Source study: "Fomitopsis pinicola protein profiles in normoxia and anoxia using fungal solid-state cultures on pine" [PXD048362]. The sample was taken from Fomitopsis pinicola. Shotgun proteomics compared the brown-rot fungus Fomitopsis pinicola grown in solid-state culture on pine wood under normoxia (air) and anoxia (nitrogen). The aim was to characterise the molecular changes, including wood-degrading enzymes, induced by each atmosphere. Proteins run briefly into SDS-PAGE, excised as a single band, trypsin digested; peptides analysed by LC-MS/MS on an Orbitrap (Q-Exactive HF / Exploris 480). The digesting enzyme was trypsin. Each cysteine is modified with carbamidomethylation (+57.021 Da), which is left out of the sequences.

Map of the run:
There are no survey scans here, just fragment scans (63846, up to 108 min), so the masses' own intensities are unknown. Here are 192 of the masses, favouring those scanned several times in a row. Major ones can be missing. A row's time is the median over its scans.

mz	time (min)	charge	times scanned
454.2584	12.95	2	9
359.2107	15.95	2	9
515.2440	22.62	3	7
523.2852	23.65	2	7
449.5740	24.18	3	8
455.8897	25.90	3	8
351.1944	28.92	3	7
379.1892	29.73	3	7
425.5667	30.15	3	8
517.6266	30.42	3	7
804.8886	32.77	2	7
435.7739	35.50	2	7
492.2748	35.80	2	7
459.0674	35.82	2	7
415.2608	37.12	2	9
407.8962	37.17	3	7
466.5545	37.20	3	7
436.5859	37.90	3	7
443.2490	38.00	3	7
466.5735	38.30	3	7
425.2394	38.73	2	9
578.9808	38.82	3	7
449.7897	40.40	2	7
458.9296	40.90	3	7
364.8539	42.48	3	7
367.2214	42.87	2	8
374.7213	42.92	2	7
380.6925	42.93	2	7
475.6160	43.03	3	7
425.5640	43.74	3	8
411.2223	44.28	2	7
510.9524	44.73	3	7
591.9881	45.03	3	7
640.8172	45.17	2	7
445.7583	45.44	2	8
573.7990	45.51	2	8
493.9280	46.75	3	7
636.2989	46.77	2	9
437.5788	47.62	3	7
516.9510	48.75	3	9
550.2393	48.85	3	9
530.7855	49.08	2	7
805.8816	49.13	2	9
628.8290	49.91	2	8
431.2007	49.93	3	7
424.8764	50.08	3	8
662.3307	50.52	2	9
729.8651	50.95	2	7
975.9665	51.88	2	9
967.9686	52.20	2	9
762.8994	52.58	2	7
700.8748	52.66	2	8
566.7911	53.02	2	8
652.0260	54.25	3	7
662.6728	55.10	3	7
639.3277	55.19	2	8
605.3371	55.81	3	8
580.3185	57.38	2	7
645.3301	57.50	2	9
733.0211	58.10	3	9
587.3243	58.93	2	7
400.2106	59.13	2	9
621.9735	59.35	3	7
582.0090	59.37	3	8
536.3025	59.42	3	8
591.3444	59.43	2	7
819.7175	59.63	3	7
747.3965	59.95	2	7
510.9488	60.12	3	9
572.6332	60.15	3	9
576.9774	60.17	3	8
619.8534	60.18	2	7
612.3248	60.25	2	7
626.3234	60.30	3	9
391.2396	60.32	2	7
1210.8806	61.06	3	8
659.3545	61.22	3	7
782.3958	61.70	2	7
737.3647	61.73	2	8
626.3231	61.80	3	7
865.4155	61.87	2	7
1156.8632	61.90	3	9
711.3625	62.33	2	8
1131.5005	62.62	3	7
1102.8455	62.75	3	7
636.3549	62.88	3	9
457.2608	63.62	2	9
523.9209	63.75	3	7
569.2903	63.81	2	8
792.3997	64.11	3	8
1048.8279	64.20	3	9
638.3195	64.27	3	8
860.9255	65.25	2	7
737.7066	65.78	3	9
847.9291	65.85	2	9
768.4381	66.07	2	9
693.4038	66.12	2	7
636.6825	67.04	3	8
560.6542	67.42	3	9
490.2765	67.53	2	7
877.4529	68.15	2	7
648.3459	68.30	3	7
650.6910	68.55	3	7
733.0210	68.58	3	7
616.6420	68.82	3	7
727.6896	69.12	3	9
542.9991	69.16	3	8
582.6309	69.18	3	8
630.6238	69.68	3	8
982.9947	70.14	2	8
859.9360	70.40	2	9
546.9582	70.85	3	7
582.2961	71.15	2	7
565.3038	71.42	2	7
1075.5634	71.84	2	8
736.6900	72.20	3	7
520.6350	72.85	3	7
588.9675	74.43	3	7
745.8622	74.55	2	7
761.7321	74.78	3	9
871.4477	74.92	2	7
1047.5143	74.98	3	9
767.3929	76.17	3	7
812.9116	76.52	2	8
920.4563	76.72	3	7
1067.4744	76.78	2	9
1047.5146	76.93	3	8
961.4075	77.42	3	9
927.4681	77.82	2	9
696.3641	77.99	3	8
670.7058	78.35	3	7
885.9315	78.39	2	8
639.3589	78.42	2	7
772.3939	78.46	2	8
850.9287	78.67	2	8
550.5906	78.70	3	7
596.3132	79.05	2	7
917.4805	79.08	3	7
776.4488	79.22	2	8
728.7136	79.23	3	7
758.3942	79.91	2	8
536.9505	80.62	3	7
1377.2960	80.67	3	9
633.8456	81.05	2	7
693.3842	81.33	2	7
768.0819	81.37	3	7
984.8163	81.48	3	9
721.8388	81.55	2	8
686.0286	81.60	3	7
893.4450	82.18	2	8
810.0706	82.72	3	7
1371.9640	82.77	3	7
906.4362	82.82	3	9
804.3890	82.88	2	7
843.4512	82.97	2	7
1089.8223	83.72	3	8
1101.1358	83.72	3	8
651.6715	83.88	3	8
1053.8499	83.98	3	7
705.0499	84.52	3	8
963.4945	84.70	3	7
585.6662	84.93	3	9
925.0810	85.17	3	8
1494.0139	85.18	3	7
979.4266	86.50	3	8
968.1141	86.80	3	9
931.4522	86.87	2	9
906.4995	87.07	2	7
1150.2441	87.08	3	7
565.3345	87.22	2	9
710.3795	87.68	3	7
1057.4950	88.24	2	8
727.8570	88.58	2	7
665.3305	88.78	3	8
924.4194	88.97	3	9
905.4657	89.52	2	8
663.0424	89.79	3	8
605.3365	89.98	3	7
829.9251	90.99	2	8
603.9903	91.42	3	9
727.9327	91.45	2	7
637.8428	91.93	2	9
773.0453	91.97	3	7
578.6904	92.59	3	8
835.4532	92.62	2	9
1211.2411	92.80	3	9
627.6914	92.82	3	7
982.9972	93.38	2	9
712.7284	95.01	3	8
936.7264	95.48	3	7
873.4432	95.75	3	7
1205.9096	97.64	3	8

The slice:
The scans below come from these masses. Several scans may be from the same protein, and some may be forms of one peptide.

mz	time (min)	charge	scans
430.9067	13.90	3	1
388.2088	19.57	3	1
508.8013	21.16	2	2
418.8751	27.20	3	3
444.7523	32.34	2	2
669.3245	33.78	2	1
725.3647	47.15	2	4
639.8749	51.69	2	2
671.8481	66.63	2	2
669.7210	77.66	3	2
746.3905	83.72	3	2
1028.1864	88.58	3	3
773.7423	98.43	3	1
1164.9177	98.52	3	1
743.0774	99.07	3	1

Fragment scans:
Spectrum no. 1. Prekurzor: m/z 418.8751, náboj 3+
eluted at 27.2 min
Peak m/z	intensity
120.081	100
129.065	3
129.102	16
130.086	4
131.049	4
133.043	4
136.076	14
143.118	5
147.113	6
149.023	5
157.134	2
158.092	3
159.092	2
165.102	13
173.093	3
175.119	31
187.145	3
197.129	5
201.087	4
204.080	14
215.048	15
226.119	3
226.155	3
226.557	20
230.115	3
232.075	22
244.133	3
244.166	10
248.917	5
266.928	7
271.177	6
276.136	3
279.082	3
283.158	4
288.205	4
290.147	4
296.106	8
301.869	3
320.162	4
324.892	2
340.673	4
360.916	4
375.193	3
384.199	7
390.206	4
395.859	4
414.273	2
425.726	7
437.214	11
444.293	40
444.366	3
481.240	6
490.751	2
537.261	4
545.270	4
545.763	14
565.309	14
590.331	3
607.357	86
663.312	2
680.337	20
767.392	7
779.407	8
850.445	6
Matched peaks: 175.119 [y1], 290.147 [y2], 437.214 [y3], 565.309 [y4], 283.158 [y4²⁺], 680.337 [y5], 340.673 [y5²⁺], 779.407 [y6], 390.206 [y6²⁺], 850.445 [y7], 425.726 [y7²⁺], 276.136 [b2], 158.092 [y1-NH3], 663.312 [y5-NH3], 481.240 [y8-H2O²⁺], 545.270 [y9-H2O²⁺], 545.763 [y9-NH3²⁺], 120.081 [Imm-F]
Proposed peptides:
#1 FQEAVDKFDR: 99%
From: Uncharacterized protein (FOMPIDRAFT_50029, S8DPV5, Fomitopsis schrenkii)

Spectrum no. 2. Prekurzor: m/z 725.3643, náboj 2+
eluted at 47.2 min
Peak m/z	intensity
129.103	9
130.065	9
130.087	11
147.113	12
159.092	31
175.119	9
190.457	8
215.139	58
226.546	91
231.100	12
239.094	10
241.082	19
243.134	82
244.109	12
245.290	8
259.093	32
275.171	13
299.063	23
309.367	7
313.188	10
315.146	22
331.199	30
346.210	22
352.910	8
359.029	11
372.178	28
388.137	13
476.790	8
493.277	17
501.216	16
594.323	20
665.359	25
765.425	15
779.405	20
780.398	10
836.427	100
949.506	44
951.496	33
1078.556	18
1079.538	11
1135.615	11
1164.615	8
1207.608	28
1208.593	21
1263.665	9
Matched peaks: 147.113 [y1], 275.171 [y3], 346.210 [y4], 493.277 [y5], 594.323 [y6], 665.359 [y7], 779.405 [y8], 836.427 [y9], 949.506 [y10], 1078.556 [y11], 1207.608 [y12], 243.134 [b2], 372.178 [b3], 501.216 [b4], 129.103 [y1-H2O], 130.087 [y1-NH3], 215.139 [a2], 241.082 [internal-EE-H2O], 259.093 [internal-EE], 388.137 [internal-EEE]
Proposed peptides:
#1 IEEELGNATFAGAK: 99%
From: phosphopyruvate hydratase (FOMPIDRAFT_1026101, S8F7G9, Fomitopsis schrenkii)

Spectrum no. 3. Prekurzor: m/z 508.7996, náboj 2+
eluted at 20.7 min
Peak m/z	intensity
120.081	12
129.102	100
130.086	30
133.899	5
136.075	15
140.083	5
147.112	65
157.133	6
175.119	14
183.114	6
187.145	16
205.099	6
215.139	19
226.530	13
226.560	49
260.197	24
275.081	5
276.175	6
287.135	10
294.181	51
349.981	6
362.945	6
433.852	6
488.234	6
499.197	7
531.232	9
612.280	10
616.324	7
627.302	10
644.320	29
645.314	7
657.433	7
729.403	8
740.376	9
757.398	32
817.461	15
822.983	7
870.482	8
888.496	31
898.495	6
Matched peaks: 147.112 [y1], 260.197 [y2], 657.433 [y6], 817.461 [y7], 888.496 [y8], 531.232 [b5], 644.320 [b6], 757.398 [b7], 870.482 [b8], 129.102 [y1-H2O], 130.086 [y1-NH3], 183.114 [b2-NH3], 627.302 [b6-NH3], 740.376 [b7-NH3], 616.324 [a6], 729.403 [a7], 275.081 [internal-CN]
Proposed peptides:
#1 KACNGLLLK: 99%
From: phosphopyruvate hydratase (FOMPIDRAFT_1026101, S8F7G9, Fomitopsis schrenkii)

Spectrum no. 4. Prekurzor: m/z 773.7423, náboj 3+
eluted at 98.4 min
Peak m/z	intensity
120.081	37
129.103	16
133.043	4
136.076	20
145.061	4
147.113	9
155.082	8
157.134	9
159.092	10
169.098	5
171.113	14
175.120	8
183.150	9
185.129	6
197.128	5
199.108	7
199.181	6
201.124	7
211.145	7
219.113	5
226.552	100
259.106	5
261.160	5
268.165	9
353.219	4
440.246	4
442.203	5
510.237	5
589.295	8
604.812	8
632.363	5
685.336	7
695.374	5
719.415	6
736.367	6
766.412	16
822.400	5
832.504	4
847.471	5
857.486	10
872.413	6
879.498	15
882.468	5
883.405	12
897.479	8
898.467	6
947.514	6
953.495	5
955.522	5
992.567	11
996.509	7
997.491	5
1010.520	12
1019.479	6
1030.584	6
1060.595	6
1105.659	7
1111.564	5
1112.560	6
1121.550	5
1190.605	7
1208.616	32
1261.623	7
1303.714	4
Matched peaks: 147.113 [y1], 882.468 [y8], 953.495 [y9], 1010.520 [y10], 1111.564 [y11], 1208.616 [y12], 604.812 [y12²⁺], 185.129 [b2], 589.295 [b5], 736.367 [b6], 883.405 [b7], 129.103 [y1-H2O], 1190.605 [y12-H2O], 157.134 [a2], 120.081 [Imm-F], 1112.560 [y11 iso1]
Proposed peptides:
#1 LAFQEFM(ox)LLPTGASSFTEALK via the M+2 peak: 90%
From: phosphopyruvate hydratase (FOMPIDRAFT_1026101, S8F7G9, Fomitopsis schrenkii)

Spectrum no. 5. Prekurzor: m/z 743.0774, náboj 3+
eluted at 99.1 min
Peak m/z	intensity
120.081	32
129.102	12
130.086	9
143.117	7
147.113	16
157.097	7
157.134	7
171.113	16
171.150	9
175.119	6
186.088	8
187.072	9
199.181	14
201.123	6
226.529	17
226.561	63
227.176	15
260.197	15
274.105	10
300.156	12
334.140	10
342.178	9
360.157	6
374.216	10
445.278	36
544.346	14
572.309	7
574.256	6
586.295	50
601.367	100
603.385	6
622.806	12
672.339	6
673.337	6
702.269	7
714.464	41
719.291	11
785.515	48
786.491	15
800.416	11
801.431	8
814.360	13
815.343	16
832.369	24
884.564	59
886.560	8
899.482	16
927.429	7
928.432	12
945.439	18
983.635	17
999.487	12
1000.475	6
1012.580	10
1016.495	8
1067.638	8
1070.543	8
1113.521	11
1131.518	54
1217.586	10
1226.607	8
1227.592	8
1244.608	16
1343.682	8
Matched peaks: 147.113 [y1], 260.197 [y2], 445.278 [y4], 544.346 [y5], 601.367 [y6], 714.464 [y7], 884.564 [y9], 983.635 [y10], 274.105 [b3], 719.291 [b7], 832.369 [b8], 945.439 [b9], 1016.495 [b10], 1131.518 [b11], 1244.608 [b12], 1343.682 [b13], 129.102 [y1-H2O], 130.086 [y1-NH3], 702.269 [b7-NH3], 814.360 [b8-H2O], 815.343 [b8-NH3], 927.429 [b9-H2O], 928.432 [b9-NH3], 1113.521 [b11-H2O], 1226.607 [b12-H2O], 1227.592 [b12-NH3], 143.117 [internal-VA-CO], 157.097 [internal-GV], 171.113 [internal-VA], 186.088 [internal-GQ], 187.072 [internal-GE], 199.181 [internal-LI-CO], 227.176 [internal-LI], 300.156 [internal-IAD], 342.178 [internal-GVGQ]
Proposed peptides:
#1 SGETENTLIADLVVALGVGQIK: 99%
From: phosphopyruvate hydratase (FOMPIDRAFT_1026101, S8F7G9, Fomitopsis schrenkii)

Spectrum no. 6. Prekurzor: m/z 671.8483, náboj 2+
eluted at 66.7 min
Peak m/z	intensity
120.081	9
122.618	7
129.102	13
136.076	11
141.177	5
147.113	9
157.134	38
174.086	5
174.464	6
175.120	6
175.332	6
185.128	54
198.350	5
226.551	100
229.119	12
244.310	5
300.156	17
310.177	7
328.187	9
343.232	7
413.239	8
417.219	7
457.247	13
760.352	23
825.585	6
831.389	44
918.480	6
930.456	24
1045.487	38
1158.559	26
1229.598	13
Matched peaks: 147.113 [y1], 310.177 [y2], 457.247 [y3], 760.352 [y6], 831.389 [y7], 930.456 [y8], 1045.487 [y9], 1158.559 [y10], 1229.598 [y11], 185.128 [b2], 413.239 [b4], 129.102 [y1-H2O], 157.134 [a2], 229.119 [internal-LD], 300.156 [internal-ALD], 328.187 [internal-LDV], 120.081 [Imm-F], 136.076 [Imm-Y]
Proposed peptides:
#1 IALDVASSEFYK: 99%
From: phosphopyruvate hydratase (FOMPIDRAFT_1026101, S8F7G9, Fomitopsis schrenkii)

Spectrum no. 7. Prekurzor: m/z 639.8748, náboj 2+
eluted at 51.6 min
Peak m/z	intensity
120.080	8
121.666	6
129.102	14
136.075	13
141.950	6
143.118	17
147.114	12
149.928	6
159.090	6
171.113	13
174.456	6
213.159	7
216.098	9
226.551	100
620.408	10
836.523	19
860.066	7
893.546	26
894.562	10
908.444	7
Matched peaks: 147.114 [y1], 836.523 [y8], 893.546 [y9], 171.113 [b2], 129.102 [y1-H2O], 143.118 [a2]
Proposed peptides:
#1 GLSQGPTPPALLK: 90%
From: phosphopyruvate hydratase (FOMPIDRAFT_1026101, S8F7G9, Fomitopsis schrenkii)

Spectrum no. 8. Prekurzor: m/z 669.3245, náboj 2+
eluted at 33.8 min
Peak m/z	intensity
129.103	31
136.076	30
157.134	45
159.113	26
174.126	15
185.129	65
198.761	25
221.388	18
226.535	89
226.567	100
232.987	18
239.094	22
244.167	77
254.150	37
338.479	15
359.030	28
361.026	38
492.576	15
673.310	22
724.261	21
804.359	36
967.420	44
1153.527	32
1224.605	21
Matched peaks: 244.167 [y2], 673.310 [y6], 804.359 [y7], 967.420 [y8], 1153.527 [y10], 185.129 [b2], 129.103 [y1-H2O], 254.150 [b3-H2O], 157.134 [a2], 136.076 [Imm-Y]
Proposed peptides:
#1 IASVYMEQGDPK: 90%
From: Uncharacterized protein (FOMPIDRAFT_50029, S8DPV5, Fomitopsis schrenkii)

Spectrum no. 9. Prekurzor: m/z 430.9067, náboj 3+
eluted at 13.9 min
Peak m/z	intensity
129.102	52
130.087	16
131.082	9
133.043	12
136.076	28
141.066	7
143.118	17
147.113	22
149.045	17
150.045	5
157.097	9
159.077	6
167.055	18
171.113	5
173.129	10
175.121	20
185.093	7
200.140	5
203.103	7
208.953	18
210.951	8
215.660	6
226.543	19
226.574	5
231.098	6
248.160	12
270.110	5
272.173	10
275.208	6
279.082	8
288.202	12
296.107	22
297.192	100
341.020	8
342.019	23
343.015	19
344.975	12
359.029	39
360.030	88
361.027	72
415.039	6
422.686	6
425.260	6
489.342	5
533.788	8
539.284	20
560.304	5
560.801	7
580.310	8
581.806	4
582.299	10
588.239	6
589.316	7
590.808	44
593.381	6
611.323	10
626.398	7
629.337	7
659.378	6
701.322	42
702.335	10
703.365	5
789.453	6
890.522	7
Matched peaks: 147.113 [y1], 275.208 [y2], 489.342 [y4], 626.398 [y5], 789.453 [y6], 890.522 [y7], 560.801 [y9²⁺], 589.316 [y10²⁺], 171.113 [b2], 129.102 [y1-H2O], 130.087 [y1-NH3], 580.310 [y10-H2O²⁺], 143.118 [a2], 136.076 [Imm-Y]
Proposed peptides:
#1 LGTETYHTLKK: 45%
#2 IGTETYHTLKK: 45%
From: phosphopyruvate hydratase (FOMPIDRAFT_1026101, S8F7G9, Fomitopsis schrenkii)

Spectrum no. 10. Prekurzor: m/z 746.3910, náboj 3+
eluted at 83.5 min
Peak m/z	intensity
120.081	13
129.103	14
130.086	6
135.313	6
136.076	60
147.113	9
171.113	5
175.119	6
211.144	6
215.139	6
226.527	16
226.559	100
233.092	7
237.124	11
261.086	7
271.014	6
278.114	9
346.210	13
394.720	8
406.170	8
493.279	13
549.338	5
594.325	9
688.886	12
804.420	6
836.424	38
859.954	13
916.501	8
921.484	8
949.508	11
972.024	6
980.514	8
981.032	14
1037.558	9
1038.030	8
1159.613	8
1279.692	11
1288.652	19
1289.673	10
Compared with scan 2, the neutral mass is about 787.44 Da heavier. Recurring here: that scan's y1, y4, y5, y6, y9 and y10. Shifted by that mass: scan 2's b3 to 1159.613 (b9 here), b4 to 1288.652 (b10 here).
Matched peaks: 147.113 [y1], 346.210 [y4], 493.279 [y5], 594.325 [y6], 836.424 [y9], 949.508 [y10], 859.954 [y16²⁺], 916.501 [y17²⁺], 980.514 [y18²⁺], 1037.558 [y19²⁺], 278.114 [b2], 406.170 [b3], 394.720 [b6²⁺], 1159.613 [b9], 1288.652 [b10], 129.103 [y1-H2O], 130.086 [y1-NH3], 972.024 [y18-NH3²⁺], 261.086 [b2-NH3], 171.113 [internal-LG], 120.081 [Imm-F], 136.076 [Imm-Y]
Proposed peptides:
#1 YNQLLRIEEELGNATFAGAK: 99%
From: phosphopyruvate hydratase (FOMPIDRAFT_1026101, S8F7G9, Fomitopsis schrenkii)

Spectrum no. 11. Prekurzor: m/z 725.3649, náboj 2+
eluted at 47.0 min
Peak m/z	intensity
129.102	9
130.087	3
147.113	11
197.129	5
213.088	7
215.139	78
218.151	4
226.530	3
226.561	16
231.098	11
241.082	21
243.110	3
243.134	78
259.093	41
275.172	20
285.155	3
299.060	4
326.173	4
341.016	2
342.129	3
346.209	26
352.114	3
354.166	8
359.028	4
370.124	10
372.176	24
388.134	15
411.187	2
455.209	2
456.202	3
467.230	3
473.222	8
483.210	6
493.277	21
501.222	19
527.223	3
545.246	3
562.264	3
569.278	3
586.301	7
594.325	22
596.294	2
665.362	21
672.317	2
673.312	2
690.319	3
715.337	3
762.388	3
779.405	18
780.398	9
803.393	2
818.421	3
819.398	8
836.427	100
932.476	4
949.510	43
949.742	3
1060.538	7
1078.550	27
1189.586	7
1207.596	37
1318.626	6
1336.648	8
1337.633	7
Same precursor as scan 2 and at about the same time. Recurring here: scan 2's y5, y6, y7, y8, y9, y10, y11 and y12.
Matched peaks: 147.113 [y1], 218.151 [y2], 275.172 [y3], 346.209 [y4], 493.277 [y5], 594.325 [y6], 665.362 [y7], 779.405 [y8], 836.427 [y9], 949.510 [y10], 1078.550 [y11], 1207.596 [y12], 1336.648 [y13], 243.134 [b2], 372.176 [b3], 501.222 [b4], 129.102 [y1-H2O], 130.087 [y1-NH3], 818.421 [y9-H2O], 819.398 [y9-NH3], 932.476 [y10-NH3], 1060.538 [y11-H2O], 1189.586 [y12-H2O], 1318.626 [y13-H2O], 354.166 [b3-H2O], 483.210 [b4-H2O], 596.294 [b5-H2O], 215.139 [a2], 473.222 [a4], 231.098 [internal-EE-CO], 241.082 [internal-EE-H2O], 243.110 [internal-GNA], 259.093 [internal-EE], 285.155 [internal-LGN], 370.124 [internal-EEE-H2O], 388.134 [internal-EEE]
Proposed peptides:
#1 IEEELGNATFAGAK: 99%
From: phosphopyruvate hydratase (FOMPIDRAFT_1026101, S8F7G9, Fomitopsis schrenkii)

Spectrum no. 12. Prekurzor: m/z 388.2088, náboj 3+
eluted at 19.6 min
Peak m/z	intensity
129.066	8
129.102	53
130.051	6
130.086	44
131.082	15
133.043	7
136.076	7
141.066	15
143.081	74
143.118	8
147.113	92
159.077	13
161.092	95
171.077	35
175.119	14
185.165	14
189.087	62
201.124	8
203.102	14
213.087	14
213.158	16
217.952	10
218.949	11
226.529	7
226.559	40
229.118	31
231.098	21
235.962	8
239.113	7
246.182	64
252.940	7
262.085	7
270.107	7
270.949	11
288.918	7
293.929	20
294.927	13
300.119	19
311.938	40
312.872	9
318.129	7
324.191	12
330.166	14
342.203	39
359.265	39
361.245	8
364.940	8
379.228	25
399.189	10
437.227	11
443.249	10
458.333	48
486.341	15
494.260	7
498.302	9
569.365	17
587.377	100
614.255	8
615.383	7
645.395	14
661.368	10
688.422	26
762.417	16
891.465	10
Matched peaks: 147.113 [y1], 361.245 [y3], 498.302 [y4], 661.368 [y5], 762.417 [y6], 891.465 [y7], 129.102 [y1-H2O], 130.086 [y1-NH3], 437.227 [y7-H2O²⁺], 143.118 [a2], 136.076 [Imm-Y]
Proposed peptides:
#1 LGTETYHTLK: 50%
#2 IGTETYHTLK: 50%
From: phosphopyruvate hydratase (FOMPIDRAFT_1026101, S8F7G9, Fomitopsis schrenkii)

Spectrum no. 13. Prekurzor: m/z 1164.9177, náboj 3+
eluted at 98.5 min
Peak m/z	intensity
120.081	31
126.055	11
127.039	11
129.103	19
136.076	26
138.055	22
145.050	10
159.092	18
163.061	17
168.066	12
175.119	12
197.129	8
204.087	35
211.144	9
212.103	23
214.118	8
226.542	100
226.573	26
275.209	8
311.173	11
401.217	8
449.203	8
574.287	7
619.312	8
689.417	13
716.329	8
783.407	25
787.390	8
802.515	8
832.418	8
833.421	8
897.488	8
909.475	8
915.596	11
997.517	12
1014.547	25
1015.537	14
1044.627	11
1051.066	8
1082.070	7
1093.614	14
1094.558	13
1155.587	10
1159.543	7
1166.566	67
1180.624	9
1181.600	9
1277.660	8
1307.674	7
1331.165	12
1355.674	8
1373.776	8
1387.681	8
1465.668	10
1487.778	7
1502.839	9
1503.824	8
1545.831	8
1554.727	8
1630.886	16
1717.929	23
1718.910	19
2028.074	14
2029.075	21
Matched peaks: 275.209 [y2], 689.417 [y6], 802.515 [y7], 915.596 [y8], 1044.627 [y9], 1373.776 [y12], 1502.839 [y13], 1630.886 [y15], 1717.929 [y16], 2028.074 [y19], 1014.547 [y19²⁺], 1180.624 [y23²⁺], 1331.165 [y26²⁺], 449.203 [b4], 619.312 [b6], 832.418 [b8], 1465.668 [b15], 129.103 [y1-H2O], 716.329 [b7-NH3], 311.173 [internal-PNV], 120.081 [Imm-F], 136.076 [Imm-Y], 833.421 [b8 iso1], 2029.075 [y19 iso1]
Proposed peptides:
#1 YGIDAVNVGDEGGFAPNVSGAEESLELLTEAIKK: 90%
From: phosphopyruvate hydratase (FOMPIDRAFT_1026101, S8F7G9, Fomitopsis schrenkii)

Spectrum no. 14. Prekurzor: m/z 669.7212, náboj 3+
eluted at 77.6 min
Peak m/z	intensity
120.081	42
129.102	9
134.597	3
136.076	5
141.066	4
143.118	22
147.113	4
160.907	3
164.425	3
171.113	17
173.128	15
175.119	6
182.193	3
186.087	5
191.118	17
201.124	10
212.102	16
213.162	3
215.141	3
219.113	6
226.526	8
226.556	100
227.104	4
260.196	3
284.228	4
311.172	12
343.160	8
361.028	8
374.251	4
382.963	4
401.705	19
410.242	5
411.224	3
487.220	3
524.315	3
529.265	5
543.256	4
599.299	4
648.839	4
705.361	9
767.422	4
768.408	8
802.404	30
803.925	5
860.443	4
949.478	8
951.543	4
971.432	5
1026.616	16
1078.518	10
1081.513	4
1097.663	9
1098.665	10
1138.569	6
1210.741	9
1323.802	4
Matched peaks: 147.113 [y1], 260.196 [y2], 1026.616 [y9], 1097.663 [y10], 1210.741 [y11], 171.113 [b2], 129.102 [y1-H2O], 143.118 [a2], 1098.665 [y10 iso1]
Proposed peptides:
#1 AVANVNDIIAPELIKADLK: 90%
From: phosphopyruvate hydratase (FOMPIDRAFT_1026101, S8F7G9, Fomitopsis schrenkii)

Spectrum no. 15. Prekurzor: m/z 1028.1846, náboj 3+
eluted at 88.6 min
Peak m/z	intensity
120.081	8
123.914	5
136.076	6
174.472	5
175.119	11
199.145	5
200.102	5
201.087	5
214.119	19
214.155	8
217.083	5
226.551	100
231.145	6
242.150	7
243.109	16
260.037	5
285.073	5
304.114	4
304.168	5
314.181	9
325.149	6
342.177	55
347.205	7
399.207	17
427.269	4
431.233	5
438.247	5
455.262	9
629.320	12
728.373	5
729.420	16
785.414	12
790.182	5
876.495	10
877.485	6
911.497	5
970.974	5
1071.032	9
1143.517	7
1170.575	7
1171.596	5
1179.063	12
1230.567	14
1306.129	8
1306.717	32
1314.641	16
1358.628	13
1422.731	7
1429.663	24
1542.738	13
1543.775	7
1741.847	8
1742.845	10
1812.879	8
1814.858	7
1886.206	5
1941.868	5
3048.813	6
Matched peaks: 175.119 [y1], 399.207 [y3], 629.320 [y5], 785.414 [y7], 1230.567 [y11], 1358.628 [y12], 1429.663 [y13], 1542.738 [y14], 1741.847 [y16], 1812.879 [y17], 970.974 [y18²⁺], 1071.032 [y20²⁺], 1179.063 [y22²⁺], 1314.641 [y25²⁺], 214.119 [b2], 342.177 [b3], 455.262 [b4], 1306.129 [y25-NH3²⁺], 325.149 [b3-NH3], 314.181 [a3], 427.269 [a4], 200.102 [internal-QA], 214.155 [internal-QI-CO], 217.083 [internal-SE], 242.150 [internal-QI], 243.109 [internal-NQ], 304.114 [internal-SES], 1742.845 [y16 iso1]
Proposed peptides:
#1 VNQIGTISESIQAAQLAQSDGWGVMVSHR: 99%
From: phosphopyruvate hydratase (FOMPIDRAFT_1026101, S8F7G9, Fomitopsis schrenkii)
Looks chimeric with: VGFAGNSDPSFVFPTAIATR (2+, m/z 1027.52): 304.168 [b3], 347.205 [y3], 876.495 [y8], 1306.717 [y12]

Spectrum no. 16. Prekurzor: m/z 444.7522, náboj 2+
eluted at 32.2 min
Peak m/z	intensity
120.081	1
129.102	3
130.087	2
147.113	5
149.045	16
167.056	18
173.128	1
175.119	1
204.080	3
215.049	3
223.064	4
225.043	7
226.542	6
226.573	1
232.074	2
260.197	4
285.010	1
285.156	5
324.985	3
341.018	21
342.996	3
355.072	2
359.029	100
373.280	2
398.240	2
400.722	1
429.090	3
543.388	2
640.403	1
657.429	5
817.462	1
Against scan 3, this peptide measures about 128.09 Da lighter. The peaks in common include that scan's y1, y2, y6 and y7.
Matched peaks: 147.113 [y1], 260.197 [y2], 373.280 [y3], 543.388 [y5], 657.429 [y6], 817.462 [y7], 232.074 [b2], 129.102 [y1-H2O], 130.087 [y1-NH3], 640.403 [y6-NH3], 400.722 [y7-NH3²⁺], 204.080 [a2]
Proposed peptides:
#1 ACNGLLLK: 90%
From: phosphopyruvate hydratase (FOMPIDRAFT_1026101, S8F7G9, Fomitopsis schrenkii)

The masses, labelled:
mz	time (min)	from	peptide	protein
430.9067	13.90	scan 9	LGTETYHTLKK (I or L uncertain)	phosphopyruvate hydratase (S8F7G9)
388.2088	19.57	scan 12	LGTETYHTLK (I or L uncertain)	phosphopyruvate hydratase (S8F7G9)
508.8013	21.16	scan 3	KACNGLLLK	phosphopyruvate hydratase (S8F7G9)
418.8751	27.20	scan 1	FQEAVDKFDR	Uncharacterized protein (S8DPV5)
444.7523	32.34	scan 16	ACNGLLLK	phosphopyruvate hydratase (S8F7G9)
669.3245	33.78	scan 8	IASVYMEQGDPK	Uncharacterized protein (S8DPV5)
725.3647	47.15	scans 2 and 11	IEEELGNATFAGAK	phosphopyruvate hydratase (S8F7G9)
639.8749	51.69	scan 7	GLSQGPTPPALLK	phosphopyruvate hydratase (S8F7G9)
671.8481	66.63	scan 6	IALDVASSEFYK	phosphopyruvate hydratase (S8F7G9)
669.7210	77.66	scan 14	AVANVNDIIAPELIKADLK	phosphopyruvate hydratase (S8F7G9)
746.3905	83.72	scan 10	YNQLLRIEEELGNATFAGAK	phosphopyruvate hydratase (S8F7G9)
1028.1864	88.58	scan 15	VNQIGTISESIQAAQLAQSDGWGVMVSHR	phosphopyruvate hydratase (S8F7G9)
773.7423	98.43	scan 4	LAFQEFM(ox)LLPTGASSFTEALK via the M+2 peak	phosphopyruvate hydratase (S8F7G9)
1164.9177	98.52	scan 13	YGIDAVNVGDEGGFAPNVSGAEESLELLTEAIKK	phosphopyruvate hydratase (S8F7G9)
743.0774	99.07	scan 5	SGETENTLIADLVVALGVGQIK	phosphopyruvate hydratase (S8F7G9)

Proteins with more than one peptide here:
- Scans 1 and 8: 2 peptides of Uncharacterized protein (FOMPIDRAFT_50029, S8DPV5, Fomitopsis schrenkii). These scans cover residues 28-39 and 145-154 of its 936 residues.
- Scans 2, 3, 4, 5, 6, 7, 9, 10, 11, 12, 13, 14, 15 and 16: 13 peptides of phosphopyruvate hydratase (FOMPIDRAFT_1026101, S8F7G9, Fomitopsis schrenkii). These scans cover residues 65-83, 164-195, 201-234, 243-254, 337-396 and 409-441 of its 442 residues.